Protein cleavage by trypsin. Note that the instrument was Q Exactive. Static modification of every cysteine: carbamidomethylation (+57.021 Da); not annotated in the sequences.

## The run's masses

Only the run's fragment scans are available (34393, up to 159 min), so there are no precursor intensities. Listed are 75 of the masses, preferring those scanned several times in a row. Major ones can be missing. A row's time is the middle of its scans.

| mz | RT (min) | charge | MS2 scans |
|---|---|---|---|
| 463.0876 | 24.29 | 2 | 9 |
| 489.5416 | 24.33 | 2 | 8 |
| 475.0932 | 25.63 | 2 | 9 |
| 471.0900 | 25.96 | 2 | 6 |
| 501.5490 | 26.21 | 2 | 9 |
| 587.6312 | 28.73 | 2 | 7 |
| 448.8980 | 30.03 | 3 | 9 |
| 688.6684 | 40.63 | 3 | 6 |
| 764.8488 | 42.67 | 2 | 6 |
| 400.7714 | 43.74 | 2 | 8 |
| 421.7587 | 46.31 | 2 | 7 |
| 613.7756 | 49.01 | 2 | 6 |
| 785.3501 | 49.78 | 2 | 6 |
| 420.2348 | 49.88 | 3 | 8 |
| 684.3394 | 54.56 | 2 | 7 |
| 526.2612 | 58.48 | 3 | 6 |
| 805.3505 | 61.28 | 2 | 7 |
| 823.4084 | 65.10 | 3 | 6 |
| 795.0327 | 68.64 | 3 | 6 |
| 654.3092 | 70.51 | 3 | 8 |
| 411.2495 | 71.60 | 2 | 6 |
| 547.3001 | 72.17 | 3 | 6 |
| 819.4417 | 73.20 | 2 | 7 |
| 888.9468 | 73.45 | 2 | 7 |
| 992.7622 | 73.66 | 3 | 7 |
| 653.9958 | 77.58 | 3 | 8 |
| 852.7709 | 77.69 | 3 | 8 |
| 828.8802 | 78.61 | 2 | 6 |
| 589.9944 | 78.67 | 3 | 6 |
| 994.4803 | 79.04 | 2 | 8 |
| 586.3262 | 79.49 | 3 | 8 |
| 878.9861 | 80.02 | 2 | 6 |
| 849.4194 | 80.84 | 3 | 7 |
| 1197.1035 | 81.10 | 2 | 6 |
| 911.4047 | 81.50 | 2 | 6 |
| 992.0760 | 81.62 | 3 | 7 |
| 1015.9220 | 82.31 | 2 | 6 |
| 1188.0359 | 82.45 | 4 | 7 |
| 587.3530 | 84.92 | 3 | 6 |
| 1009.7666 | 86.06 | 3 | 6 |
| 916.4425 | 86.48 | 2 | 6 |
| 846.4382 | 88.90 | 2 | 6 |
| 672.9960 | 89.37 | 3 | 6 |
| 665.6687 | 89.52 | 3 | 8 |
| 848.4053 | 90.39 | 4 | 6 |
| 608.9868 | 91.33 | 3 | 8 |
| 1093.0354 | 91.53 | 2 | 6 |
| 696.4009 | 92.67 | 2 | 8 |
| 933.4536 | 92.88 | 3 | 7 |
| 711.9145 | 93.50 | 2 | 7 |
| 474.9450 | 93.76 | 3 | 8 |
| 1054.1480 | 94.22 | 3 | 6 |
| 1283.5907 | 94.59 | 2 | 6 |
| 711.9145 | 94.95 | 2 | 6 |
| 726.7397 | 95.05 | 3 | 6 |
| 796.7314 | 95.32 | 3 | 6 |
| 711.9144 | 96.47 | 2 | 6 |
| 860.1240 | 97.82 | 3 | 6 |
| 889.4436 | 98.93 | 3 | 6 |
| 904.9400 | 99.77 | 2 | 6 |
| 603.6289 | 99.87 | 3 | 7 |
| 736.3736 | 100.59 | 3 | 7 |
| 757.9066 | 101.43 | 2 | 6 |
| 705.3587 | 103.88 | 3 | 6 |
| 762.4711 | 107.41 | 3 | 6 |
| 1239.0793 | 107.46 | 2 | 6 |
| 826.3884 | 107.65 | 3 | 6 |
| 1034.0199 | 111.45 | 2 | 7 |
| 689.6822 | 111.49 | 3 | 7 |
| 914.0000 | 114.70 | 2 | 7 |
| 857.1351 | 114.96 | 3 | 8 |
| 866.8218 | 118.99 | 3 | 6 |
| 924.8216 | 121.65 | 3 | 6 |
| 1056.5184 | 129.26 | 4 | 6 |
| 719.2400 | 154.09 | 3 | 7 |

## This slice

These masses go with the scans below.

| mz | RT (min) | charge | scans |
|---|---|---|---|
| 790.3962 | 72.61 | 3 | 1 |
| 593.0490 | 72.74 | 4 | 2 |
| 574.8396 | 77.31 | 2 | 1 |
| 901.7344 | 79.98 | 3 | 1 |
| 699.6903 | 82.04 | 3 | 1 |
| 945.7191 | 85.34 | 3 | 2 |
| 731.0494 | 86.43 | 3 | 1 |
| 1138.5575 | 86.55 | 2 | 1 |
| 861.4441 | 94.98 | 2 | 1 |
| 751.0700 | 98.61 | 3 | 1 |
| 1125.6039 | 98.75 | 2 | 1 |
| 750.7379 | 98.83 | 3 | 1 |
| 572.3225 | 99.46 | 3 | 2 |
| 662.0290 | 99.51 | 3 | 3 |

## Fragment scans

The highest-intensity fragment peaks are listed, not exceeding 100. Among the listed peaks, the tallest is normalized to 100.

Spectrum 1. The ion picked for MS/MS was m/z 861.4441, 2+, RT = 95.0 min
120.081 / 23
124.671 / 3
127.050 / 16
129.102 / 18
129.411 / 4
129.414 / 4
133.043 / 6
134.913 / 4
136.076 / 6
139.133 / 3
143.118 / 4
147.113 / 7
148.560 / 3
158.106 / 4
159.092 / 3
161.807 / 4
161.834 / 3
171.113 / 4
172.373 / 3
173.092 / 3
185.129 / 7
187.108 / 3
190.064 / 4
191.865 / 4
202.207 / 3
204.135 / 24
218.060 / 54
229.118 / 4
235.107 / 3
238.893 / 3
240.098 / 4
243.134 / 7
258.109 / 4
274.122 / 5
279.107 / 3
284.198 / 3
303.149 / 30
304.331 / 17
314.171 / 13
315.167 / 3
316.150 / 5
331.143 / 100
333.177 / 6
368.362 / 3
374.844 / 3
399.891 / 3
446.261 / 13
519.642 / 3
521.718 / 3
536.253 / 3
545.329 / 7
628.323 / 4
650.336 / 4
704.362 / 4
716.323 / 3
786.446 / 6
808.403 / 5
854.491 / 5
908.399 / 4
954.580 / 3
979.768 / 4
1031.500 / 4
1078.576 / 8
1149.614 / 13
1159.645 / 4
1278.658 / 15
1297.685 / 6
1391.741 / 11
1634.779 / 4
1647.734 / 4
Sequence: CGILEAGSEFLVLEGK, probability 0.99
Fragment annotation:
Imm-F 120.081
y(1)-H2O 129.102
a(1) 133.043
int(GI-CO) 143.118
y(1) 147.113
int(GI) 171.113
y(2)-NH3 187.108
a(2) 190.064
y(2) 204.135
b(2) 218.060
int(EAG-H2O) 240.098
int(LE) 243.134
int(EAG) 258.109
int(GIL) 284.198
a(3) 303.149
int(LEA) 314.171
y(3)-H2O 315.167
y(3)-NH3 316.150
b(3) 331.143
y(3) 333.177
y(4) 446.261
y(5) 545.329
y(10) 1078.576
y(11) 1149.614
y(12) 1278.658
y(13) 1391.741

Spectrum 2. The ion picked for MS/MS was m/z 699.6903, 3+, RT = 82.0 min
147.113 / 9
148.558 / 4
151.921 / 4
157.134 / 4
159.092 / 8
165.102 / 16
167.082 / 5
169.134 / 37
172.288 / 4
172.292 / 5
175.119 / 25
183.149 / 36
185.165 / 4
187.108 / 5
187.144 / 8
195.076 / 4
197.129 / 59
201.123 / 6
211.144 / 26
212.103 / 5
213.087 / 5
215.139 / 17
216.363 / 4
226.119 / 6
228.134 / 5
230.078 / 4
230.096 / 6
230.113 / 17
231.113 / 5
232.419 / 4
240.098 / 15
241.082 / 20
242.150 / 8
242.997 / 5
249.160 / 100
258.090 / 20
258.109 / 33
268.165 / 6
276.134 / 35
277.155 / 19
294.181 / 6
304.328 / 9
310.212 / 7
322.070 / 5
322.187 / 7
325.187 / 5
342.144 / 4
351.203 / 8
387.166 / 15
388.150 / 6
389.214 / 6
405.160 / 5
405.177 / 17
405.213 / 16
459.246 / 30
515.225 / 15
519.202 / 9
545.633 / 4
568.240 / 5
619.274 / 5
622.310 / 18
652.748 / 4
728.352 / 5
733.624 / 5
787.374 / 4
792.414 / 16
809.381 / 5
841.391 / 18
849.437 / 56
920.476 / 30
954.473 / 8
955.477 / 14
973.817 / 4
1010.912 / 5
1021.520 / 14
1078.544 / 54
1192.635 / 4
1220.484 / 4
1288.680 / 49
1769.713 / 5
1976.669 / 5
Sequence: YLQEFQPLGTAGGLYHFR, probability 0.99
Fragment annotation:
y(1) 175.119
int(GTA-H2O) 212.103
int(GGL) 228.134
int(GTA) 230.113
a(2) 249.160
int(PLG) 268.165
b(2) 277.155
y(2) 322.187
int(QEF-H2O) 387.166
int(QEF) 405.177
b(3) 405.213
y(3) 459.246
y(4) 622.310
y(6) 792.414
b(6) 809.381
y(7) 849.437
y(8) 920.476
y(9) 1021.520
y(10) 1078.544
y(12) 1288.680

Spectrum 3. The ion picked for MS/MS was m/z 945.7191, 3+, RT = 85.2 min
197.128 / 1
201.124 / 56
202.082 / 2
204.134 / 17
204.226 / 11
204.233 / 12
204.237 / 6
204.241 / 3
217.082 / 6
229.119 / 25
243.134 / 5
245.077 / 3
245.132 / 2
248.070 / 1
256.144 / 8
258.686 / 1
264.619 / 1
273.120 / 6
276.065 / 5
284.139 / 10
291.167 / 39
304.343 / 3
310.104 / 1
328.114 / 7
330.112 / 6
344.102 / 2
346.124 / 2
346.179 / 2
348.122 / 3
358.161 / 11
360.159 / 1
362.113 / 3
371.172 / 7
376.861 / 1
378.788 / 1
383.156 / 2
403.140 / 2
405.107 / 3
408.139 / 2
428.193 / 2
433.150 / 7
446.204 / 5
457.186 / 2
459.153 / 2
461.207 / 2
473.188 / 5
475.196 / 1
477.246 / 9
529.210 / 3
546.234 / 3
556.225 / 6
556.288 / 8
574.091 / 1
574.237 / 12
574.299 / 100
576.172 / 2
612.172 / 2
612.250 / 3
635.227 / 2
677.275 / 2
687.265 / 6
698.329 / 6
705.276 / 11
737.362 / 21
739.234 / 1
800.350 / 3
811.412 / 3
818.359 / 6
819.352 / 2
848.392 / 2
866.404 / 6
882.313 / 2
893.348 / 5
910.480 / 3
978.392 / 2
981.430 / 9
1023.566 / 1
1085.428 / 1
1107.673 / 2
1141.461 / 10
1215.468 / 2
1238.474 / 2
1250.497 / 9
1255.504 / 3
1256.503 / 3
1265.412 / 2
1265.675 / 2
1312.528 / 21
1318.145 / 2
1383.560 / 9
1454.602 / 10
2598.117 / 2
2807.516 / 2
Sequence: DLEDTMLCSNAMAAGNCDEYPWSGK, probability 0.99
Fragment annotation:
a(2) 201.124
int(SN) 202.082
y(2) 204.134
int(DT) 217.082
b(2) 229.119
int(LE) 243.134
int(ED) 245.077
int(ML) 245.132
int(CS) 248.070
int(PW-CO) 256.144
int(SNA) 273.120
int(CD) 276.065
int(PW) 284.139
y(3) 291.167
int(EDT-H2O) 328.114
int(DTM-H2O) 330.112
int(CSN-H2O) 344.102
int(EDT) 346.124
int(TML) 346.179
int(DTM) 348.122
b(3) 358.161
int(CSN) 362.113
int(PWS) 371.172
int(AGNC) 403.140
int(CDE) 405.107
int(DEY) 408.139
int(PWSG) 428.193
int(CSNA) 433.150
int(DTML) 461.207
b(4) 473.188
int(LCSN) 475.196
y(4) 477.246
b(5)-H2O 556.225
y(5)-H2O 556.288
b(5) 574.237
y(5) 574.299
b(6)-H2O 687.265
b(6) 705.276
y(6) 737.362
b(7)-H2O 800.350
b(7) 818.359
y(7)-H2O 848.392
y(7) 866.404
b(8) 978.392
y(8) 981.430
y(9) 1141.461
y(10)-NH3 1238.474
b(11) 1250.497
y(10) 1255.504
y(10) 13C 1256.503
y(11) 1312.528
y(12) 1383.560
y(13) 1454.602
Another precursor seems to contribute: SFCHVSSMDDAESNPGSLVLSCLYR, charge 3, m/z 944.42; its peaks: y(5) 698.329, y(6) 811.412, y(7) 910.480, y(8) 1023.566

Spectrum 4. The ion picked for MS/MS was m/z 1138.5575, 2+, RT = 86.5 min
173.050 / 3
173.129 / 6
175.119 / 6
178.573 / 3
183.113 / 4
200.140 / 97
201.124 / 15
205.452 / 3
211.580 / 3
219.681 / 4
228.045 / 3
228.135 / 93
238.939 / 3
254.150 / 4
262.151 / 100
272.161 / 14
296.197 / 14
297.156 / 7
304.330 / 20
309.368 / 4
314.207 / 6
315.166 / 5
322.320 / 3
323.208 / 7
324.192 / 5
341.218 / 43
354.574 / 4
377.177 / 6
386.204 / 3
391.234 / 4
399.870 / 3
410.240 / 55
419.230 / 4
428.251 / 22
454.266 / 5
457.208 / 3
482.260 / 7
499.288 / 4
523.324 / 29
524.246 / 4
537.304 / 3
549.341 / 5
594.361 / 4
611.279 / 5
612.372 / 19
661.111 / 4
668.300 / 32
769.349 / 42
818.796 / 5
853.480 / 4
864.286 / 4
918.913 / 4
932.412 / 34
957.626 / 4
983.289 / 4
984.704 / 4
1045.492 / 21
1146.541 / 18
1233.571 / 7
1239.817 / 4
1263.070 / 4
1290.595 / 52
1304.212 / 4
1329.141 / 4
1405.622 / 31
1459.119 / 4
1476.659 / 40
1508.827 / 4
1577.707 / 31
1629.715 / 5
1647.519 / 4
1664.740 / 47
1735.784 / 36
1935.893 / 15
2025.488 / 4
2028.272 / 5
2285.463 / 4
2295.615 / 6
Sequence: no confident match

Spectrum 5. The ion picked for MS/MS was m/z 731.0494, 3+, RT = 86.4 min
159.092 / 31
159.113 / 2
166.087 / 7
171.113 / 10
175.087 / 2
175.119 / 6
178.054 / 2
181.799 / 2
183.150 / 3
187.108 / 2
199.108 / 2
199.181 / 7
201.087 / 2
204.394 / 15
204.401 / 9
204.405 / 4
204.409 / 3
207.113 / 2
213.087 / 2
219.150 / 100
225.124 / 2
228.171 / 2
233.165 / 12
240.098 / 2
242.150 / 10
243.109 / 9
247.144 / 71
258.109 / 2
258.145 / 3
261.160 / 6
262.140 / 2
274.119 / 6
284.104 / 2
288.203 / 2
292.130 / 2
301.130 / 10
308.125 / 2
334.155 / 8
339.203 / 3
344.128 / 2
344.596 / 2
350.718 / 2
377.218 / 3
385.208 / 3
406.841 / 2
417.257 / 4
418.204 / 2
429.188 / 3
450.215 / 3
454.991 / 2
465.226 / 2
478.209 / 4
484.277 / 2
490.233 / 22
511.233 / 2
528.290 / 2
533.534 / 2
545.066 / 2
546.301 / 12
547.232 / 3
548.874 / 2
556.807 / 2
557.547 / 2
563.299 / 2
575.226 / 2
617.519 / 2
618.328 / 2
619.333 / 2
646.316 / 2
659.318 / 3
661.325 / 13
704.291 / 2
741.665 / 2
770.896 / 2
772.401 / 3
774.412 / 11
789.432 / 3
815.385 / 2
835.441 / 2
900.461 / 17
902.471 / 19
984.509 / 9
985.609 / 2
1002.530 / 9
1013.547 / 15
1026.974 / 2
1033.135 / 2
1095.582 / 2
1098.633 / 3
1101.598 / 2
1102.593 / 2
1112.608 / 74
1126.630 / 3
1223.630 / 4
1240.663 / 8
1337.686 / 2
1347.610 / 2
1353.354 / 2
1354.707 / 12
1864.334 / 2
Sequence: VFIGSFWNQPLQIDENRK, probability 0.99
Fragment annotation:
Imm-W 159.092
int(IG) 171.113
a(2) 219.150
int(FI-CO) 233.165
int(LQ) 242.150
int(NQ) 243.109
b(2) 247.144
int(IGS) 258.145
int(FI) 261.160
int(GSF-H2O) 274.119
int(GSF) 292.130
int(WN) 301.130
int(FW) 334.155
int(QPL) 339.203
int(WNQ) 429.188
int(GSFW) 478.209
y(4)-H2O 528.290
y(4) 546.301
y(9)++ 556.807
y(5) 661.325
y(12)++ 770.896
y(6) 774.412
y(7) 902.471
y(9)-NH3 1095.582
y(9) 1112.608
y(10)-NH3 1223.630
y(10) 1240.663
y(11)-NH3 1337.686
y(11) 1354.707

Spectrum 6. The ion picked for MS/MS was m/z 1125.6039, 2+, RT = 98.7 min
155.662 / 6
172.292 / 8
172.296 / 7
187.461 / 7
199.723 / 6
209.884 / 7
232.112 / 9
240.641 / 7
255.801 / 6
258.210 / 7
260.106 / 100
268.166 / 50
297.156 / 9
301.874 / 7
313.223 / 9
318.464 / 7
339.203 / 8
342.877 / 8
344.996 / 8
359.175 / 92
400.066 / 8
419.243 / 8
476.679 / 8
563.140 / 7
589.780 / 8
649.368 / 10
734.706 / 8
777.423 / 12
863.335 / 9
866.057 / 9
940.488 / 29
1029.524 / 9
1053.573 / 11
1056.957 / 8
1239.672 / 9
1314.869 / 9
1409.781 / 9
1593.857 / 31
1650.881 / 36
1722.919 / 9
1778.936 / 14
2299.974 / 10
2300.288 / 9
Sequence: VCVIGAGPSGLSVLYQFNQLK, probability 0.99
Fragment annotation:
a(2) 232.112
b(2) 260.106
b(3) 359.175
y(5) 649.368
y(6) 777.423
y(7) 940.488
y(8) 1053.573
y(10) 1239.672
y(12) 1409.781
y(14) 1593.857
y(15) 1650.881
y(17) 1778.936

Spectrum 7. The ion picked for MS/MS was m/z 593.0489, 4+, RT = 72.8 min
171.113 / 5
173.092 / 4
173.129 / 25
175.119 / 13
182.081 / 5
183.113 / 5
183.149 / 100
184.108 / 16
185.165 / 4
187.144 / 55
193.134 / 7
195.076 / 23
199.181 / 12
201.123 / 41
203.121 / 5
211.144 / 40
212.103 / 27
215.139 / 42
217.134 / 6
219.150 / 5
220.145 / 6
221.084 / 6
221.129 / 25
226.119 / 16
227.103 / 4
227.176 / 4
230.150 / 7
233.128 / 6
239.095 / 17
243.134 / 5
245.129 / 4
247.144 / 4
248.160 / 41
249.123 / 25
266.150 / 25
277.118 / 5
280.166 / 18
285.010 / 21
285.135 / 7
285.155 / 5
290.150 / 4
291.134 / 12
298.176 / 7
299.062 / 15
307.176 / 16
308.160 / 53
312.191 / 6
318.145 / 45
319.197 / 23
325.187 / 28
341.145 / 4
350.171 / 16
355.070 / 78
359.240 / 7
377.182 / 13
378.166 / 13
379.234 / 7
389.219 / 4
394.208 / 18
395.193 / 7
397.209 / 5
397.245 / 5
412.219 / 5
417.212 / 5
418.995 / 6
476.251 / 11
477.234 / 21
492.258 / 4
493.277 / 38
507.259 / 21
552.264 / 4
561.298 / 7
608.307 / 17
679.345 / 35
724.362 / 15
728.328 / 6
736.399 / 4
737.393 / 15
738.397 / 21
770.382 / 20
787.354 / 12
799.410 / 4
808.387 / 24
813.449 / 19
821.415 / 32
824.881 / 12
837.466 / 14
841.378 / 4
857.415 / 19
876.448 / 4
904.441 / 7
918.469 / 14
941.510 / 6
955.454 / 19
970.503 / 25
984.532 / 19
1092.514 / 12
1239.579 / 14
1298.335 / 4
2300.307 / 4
Sequence: NPLSVPLTNGHFHFEATGMATK, probability 0.99
Fragment annotation:
a(2) 184.108
b(2)-NH3 195.076
b(2) 212.103
y(2)-H2O 230.150
y(5)-H2O++ 245.129
y(2) 248.160
int(PLS-H2O) 280.166
int(PLS) 298.176
b(3)-H2O 307.176
b(3)-NH3 308.160
int(PLT) 312.191
y(3) 319.197
b(3) 325.187
b(4)-H2O 394.208
b(4)-NH3 395.193
int(PLSV) 397.245
b(4) 412.219
b(5)-H2O 493.277
y(5) 507.259
y(6) 608.307
y(7) 679.345
y(8) 808.387
y(15)++ 824.881
y(9) 955.454
y(10) 1092.514
y(11) 1239.579

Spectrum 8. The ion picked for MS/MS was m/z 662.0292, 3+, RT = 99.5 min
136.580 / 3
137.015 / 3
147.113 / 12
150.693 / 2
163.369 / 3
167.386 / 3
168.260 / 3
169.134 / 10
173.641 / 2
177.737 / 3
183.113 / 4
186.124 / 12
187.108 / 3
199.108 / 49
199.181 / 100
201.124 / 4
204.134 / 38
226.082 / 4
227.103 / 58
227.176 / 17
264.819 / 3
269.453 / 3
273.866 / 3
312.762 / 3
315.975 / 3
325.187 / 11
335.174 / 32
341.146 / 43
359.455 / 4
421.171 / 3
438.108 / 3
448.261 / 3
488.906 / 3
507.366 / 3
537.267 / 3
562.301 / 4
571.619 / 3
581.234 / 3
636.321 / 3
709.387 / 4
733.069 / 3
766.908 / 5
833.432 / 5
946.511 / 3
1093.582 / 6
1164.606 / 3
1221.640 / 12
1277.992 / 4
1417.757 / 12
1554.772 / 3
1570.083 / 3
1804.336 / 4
Sequence: IIPENPVQFIRDNIMGK, probability 0.99
Fragment annotation:
y(1) 147.113
y(2)-H2O 186.124
y(2)-NH3 187.108
int(PE-CO) 199.108
a(2) 199.181
y(2) 204.134
int(PE) 227.103
b(2) 227.176
int(PVQ) 325.187
y(3) 335.174
int(PEN) 341.146
y(4) 448.261
int(PENPV) 537.267
y(5) 562.301
y(12)++ 709.387
y(7) 833.432
y(8) 946.511
y(9) 1093.582
y(10) 1221.640
y(12) 1417.757

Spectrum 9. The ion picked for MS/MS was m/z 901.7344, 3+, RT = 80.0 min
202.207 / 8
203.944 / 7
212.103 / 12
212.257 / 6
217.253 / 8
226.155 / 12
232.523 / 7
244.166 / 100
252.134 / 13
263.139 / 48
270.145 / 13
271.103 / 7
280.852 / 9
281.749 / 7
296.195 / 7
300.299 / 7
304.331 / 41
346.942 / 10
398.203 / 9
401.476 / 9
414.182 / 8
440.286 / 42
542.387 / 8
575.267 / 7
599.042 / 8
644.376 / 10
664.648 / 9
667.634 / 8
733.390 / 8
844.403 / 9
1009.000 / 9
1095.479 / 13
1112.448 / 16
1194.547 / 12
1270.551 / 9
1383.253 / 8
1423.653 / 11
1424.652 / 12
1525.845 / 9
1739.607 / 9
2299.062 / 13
Sequence: ALCCGTATYNPATQVCCMGFPVPK, probability 0.90
Fragment annotation:
y(2)-H2O 226.155
y(2) 244.166
int(PAT-H2O) 252.134
int(PAT) 270.145
int(PATQ) 398.203
y(4) 440.286
y(6) 644.376
y(9) 1095.479
b(10) 1112.448
y(10) 1194.547
y(12) 1423.653
y(12) 13C 1424.652

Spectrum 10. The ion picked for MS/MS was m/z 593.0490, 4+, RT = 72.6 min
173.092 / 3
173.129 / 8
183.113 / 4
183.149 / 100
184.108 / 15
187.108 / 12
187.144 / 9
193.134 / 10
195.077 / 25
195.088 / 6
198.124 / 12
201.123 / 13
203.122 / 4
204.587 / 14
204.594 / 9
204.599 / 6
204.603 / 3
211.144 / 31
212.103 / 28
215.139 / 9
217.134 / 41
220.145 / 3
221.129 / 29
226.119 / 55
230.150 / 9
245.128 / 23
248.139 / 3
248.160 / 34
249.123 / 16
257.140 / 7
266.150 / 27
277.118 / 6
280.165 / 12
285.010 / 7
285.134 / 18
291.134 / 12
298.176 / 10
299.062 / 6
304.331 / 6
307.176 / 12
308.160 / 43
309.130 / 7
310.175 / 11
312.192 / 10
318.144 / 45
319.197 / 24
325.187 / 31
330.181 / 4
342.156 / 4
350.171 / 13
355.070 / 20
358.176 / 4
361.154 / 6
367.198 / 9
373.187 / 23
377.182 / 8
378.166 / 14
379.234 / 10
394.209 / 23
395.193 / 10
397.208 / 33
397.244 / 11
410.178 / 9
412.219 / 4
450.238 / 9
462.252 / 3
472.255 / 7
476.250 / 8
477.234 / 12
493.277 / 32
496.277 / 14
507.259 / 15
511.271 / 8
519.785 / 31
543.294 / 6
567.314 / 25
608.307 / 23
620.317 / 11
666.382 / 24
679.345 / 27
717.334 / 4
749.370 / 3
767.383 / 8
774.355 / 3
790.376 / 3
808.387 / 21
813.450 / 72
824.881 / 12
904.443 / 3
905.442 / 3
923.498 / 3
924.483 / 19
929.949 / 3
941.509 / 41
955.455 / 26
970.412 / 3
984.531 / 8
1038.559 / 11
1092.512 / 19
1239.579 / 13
The same precursor as scan 7 and at about the same time. Shared peaks include scan 7's y(5), y(6), y(7), y(8), y(9), y(10), y(11) and y(15)++.
Sequence: NPLSVPLTNGHFHFEATGMATK, probability 0.99
Fragment annotation:
a(2) 184.108
b(2)-NH3 195.077
b(2) 212.103
y(2)-H2O 230.150
y(5)-H2O++ 245.128
y(2) 248.160
int(PLS-H2O) 280.165
int(PLS) 298.176
b(3)-H2O 307.176
b(3)-NH3 308.160
int(NGH) 309.130
int(PLT) 312.192
y(3) 319.197
b(3) 325.187
int(GHF) 342.156
int(ATGM) 361.154
b(4)-H2O 394.209
b(4)-NH3 395.193
int(PLSV) 397.244
int(TNGH) 410.178
b(4) 412.219
y(4) 450.238
b(5)-H2O 493.277
y(5) 507.259
y(6) 608.307
int(PLTNGH) 620.317
y(7) 679.345
y(13)++ 717.334
y(14)++ 774.355
y(8)-H2O 790.376
y(8) 808.387
y(15)++ 824.881
y(17)++ 929.949
y(9) 955.455
y(10) 1092.512
y(11) 1239.579

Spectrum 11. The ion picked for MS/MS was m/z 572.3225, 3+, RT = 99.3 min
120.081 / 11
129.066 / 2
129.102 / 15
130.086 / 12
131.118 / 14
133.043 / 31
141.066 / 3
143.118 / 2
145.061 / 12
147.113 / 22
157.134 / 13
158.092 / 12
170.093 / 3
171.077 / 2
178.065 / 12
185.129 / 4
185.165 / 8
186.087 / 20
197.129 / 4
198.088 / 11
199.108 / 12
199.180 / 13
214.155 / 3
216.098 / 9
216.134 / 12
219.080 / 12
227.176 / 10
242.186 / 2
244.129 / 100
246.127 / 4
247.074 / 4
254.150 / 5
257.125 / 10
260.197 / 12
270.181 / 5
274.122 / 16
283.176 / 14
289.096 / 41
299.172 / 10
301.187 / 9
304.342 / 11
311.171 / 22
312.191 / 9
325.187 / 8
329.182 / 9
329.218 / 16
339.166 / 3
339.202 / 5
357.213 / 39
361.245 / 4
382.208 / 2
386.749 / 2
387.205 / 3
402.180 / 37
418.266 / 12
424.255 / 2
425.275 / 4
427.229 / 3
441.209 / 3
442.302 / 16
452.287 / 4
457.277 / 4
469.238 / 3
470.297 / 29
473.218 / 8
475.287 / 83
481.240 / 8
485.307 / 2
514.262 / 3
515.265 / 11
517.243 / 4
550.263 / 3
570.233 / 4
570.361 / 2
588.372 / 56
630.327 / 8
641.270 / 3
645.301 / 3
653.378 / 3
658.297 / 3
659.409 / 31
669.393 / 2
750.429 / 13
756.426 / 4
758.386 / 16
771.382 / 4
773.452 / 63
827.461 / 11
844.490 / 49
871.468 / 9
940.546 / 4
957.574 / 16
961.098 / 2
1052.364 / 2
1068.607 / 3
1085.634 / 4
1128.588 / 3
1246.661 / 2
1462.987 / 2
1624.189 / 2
Sequence: unidentified

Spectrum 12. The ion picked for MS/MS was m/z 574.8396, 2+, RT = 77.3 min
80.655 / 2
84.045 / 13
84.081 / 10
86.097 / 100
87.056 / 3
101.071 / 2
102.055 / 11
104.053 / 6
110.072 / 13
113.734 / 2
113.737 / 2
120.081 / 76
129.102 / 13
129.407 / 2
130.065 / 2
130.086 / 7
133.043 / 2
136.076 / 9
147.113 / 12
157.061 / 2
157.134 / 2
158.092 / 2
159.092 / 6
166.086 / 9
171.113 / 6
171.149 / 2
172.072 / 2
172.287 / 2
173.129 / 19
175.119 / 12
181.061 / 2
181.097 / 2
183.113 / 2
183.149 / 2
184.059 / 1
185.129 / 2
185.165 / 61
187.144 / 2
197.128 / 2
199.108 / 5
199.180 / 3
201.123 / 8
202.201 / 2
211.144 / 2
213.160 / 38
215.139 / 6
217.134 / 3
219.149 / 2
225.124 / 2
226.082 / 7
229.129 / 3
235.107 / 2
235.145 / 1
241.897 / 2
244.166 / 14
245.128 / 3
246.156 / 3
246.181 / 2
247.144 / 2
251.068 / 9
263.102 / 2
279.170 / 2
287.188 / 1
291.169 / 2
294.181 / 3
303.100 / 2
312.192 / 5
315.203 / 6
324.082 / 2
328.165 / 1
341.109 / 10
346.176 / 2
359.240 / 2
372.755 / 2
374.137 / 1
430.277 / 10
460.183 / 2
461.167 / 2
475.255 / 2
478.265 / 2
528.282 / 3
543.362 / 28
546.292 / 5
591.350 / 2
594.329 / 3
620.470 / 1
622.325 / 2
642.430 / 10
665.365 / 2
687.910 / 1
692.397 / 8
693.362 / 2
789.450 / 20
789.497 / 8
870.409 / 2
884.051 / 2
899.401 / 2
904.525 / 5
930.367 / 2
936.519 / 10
Sequence: VIFPTLYAPK, probability 0.99
Fragment annotation:
Imm-K-NH3 84.081
Imm-L/I 86.097
Imm-F 120.081
y(1)-H2O 129.102
y(1)-NH3 130.086
Imm-Y 136.076
y(1) 147.113
int(PT-CO) 171.113
int(PT-H2O) 181.097
a(2) 185.165
int(TL-CO) 187.144
int(TL-H2O) 197.128
int(PT) 199.108
b(2) 213.160
int(TL) 215.139
int(FP-CO) 217.134
int(YA) 235.107
y(2) 244.166
int(FP) 245.128
int(PTL-H2O) 294.181
int(PTL) 312.192
y(3) 315.203
int(FPT-H2O) 328.165
int(FPT) 346.176
int(PTLY) 475.255
y(4) 478.265
int(PTLYA) 546.292
y(5) 591.350
y(6) 692.397
y(7) 789.450
y(8) 936.519

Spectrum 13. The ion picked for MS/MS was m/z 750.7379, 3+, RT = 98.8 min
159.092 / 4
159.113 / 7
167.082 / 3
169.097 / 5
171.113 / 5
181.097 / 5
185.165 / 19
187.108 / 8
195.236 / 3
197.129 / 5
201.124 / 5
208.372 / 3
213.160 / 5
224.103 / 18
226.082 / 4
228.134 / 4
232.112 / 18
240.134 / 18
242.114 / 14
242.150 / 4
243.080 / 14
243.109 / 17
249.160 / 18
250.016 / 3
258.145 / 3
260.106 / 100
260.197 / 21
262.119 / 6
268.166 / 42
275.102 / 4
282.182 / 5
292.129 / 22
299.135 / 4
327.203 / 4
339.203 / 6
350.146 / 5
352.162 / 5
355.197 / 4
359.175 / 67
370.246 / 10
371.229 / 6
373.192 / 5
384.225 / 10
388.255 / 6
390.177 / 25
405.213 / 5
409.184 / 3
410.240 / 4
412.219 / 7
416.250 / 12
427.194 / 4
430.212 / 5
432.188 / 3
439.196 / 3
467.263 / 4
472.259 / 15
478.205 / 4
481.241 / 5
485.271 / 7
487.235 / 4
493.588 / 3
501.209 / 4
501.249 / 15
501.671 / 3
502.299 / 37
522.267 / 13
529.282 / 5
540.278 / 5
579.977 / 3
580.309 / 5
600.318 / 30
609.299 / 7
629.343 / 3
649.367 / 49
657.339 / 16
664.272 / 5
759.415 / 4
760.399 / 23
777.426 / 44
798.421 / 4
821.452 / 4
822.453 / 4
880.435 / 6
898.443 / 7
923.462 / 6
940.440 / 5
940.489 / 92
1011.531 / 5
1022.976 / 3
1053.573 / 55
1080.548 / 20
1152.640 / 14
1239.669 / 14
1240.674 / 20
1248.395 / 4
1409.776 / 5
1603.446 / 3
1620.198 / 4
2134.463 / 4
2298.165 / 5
The same neutral mass as scan 6, in a different charge state and at about the same time. The peaks in common include that scan's b(2), b(3), y(5), y(6), y(7), y(8), y(10) and y(12).
Sequence: VCVIGAGPSGLSVLYQFNQLK, probability 0.99
Fragment annotation:
int(SV-CO) 159.113
int(SV-H2O) 169.097
int(IG) 171.113
int(VI-CO) 185.165
int(SV) 187.108
int(LS) 201.124
int(VI) 213.160
int(GPS-H2O) 224.103
a(2) 232.112
int(SGL-H2O) 240.134
int(GPS) 242.114
int(QL) 242.150
int(NQ) 243.109
int(SGL) 258.145
b(2) 260.106
y(2) 260.197
int(FN) 262.119
int(YQ) 292.129
int(GPSG) 299.135
int(PSGL) 355.197
b(3) 359.175
y(3)-H2O 370.246
y(3)-NH3 371.229
int(CVI) 373.192
y(3) 388.255
int(QFN) 390.177
int(LYQ) 405.213
int(CVIG) 430.212
int(YQF) 439.196
b(4) 472.259
y(4)-NH3 485.271
y(4) 502.299
b(5) 529.282
b(6) 600.318
a(7) 629.343
y(5) 649.367
b(7) 657.339
y(6)-NH3 760.399
y(6) 777.426
b(10)-H2O 880.435
b(10) 898.443
y(7)-NH3 923.462
y(7) 940.489
b(11) 1011.531
y(8) 1053.573
b(12)-H2O 1080.548
y(9) 1152.640
y(10) 1239.669
y(10) 13C 1240.674
y(12) 1409.776

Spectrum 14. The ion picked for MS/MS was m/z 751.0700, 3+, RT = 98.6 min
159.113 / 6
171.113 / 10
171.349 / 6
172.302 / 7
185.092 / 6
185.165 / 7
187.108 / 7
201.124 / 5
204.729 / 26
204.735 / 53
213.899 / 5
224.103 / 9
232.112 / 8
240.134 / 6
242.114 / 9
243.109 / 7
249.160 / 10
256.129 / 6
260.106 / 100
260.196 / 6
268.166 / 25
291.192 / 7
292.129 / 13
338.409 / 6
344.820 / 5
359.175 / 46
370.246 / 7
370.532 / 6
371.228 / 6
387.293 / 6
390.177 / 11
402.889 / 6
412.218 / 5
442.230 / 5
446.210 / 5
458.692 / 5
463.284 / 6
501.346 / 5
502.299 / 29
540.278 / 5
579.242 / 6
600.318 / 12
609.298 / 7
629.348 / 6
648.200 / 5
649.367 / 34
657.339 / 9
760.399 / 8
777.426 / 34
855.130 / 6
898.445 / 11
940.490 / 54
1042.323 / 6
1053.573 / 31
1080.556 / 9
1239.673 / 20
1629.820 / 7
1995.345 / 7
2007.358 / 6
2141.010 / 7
Sequence: VCVIGAGPSGLSVLYQFNQLK with an M+1 precursor, probability 0.99
Fragment annotation:
int(SV-CO) 159.113
int(IG) 171.113
int(PS) 185.092
int(SV) 187.108
int(LS) 201.124
int(GPS-H2O) 224.103
a(2) 232.112
int(GPS) 242.114
int(NQ) 243.109
b(2) 260.106
y(2) 260.196
int(YQ) 292.129
b(3) 359.175
y(3)-H2O 370.246
y(3)-NH3 371.228
int(QFN) 390.177
int(PSGLS) 442.230
y(4) 502.299
b(6) 600.318
a(7) 629.348
y(5) 649.367
b(7) 657.339
y(6)-NH3 760.399
y(6) 777.426
b(10) 898.445
y(7) 940.490
y(8) 1053.573
b(12)-H2O 1080.556
y(10) 1239.673

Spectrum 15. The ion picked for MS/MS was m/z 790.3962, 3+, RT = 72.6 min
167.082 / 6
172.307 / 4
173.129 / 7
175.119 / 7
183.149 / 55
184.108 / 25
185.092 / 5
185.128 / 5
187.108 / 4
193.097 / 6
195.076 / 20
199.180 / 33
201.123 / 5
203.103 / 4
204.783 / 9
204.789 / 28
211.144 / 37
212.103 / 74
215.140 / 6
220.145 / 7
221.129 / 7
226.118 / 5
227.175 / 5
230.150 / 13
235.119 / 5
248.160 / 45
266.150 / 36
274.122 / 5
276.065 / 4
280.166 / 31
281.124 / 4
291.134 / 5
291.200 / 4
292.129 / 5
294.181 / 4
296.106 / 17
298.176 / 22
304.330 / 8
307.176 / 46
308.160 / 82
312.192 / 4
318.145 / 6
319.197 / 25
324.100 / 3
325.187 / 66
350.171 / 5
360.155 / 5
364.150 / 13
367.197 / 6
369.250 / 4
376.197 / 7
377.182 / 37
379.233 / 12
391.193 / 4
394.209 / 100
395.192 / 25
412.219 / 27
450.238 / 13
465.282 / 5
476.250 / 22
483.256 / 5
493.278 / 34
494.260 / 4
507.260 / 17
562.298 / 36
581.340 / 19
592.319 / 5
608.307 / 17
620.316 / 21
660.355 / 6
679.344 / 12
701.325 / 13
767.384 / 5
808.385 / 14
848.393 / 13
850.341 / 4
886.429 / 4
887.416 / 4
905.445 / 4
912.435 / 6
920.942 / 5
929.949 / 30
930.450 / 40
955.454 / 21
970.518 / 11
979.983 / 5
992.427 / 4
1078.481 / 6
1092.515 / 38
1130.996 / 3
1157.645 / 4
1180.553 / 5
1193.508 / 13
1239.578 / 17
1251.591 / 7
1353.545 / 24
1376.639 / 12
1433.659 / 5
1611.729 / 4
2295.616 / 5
Same neutral mass as scan 10, at another charge and at about the same time. Shared peaks include that scan's y(5), y(6), y(7), y(8), y(9), y(10), y(11) and y(17)++.
Sequence: NPLSVPLTNGHFHFEATGMATK, probability 0.99
Fragment annotation:
int(LS-CO) 173.129
int(PL-CO) 183.149
a(2) 184.108
int(SV) 187.108
b(2)-NH3 195.076
int(LS) 201.123
int(PL) 211.144
b(2) 212.103
int(LT) 215.140
y(2)-H2O 230.150
y(2) 248.160
int(PLS-H2O) 280.166
int(PLT-H2O) 294.181
int(PLS) 298.176
b(3)-H2O 307.176
b(3)-NH3 308.160
int(PLT) 312.192
y(3) 319.197
b(3) 325.187
b(4)-H2O 394.209
b(4)-NH3 395.192
b(4) 412.219
y(4) 450.238
int(PLTNG) 483.256
b(5)-H2O 493.278
b(5)-NH3 494.260
y(5) 507.260
y(6) 608.307
int(PLTNGH) 620.316
y(7) 679.344
y(8) 808.385
y(17)-H2O++ 920.942
y(17)++ 929.949
y(17)++ 13C 930.450
y(9) 955.454
y(10) 1092.515
y(11) 1239.578
y(12) 1376.639
y(13) 1433.659

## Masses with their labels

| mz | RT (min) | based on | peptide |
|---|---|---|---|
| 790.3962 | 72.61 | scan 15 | NPLSVPLTNGHFHFEATGMATK |
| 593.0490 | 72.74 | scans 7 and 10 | NPLSVPLTNGHFHFEATGMATK |
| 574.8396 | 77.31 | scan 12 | VIFPTLYAPK |
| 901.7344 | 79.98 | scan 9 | ALCCGTATYNPATQVCCMGFPVPK |
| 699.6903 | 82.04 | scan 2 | YLQEFQPLGTAGGLYHFR |
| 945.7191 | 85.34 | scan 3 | DLEDTMLCSNAMAAGNCDEYPWSGK |
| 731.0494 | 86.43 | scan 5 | VFIGSFWNQPLQIDENRK |
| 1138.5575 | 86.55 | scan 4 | unknown |
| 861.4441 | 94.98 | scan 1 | CGILEAGSEFLVLEGK |
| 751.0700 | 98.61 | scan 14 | VCVIGAGPSGLSVLYQFNQLK with an M+1 precursor |
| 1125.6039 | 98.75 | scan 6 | VCVIGAGPSGLSVLYQFNQLK |
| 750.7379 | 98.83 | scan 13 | VCVIGAGPSGLSVLYQFNQLK |
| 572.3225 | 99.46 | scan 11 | unknown |
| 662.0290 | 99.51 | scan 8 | IIPENPVQFIRDNIMGK |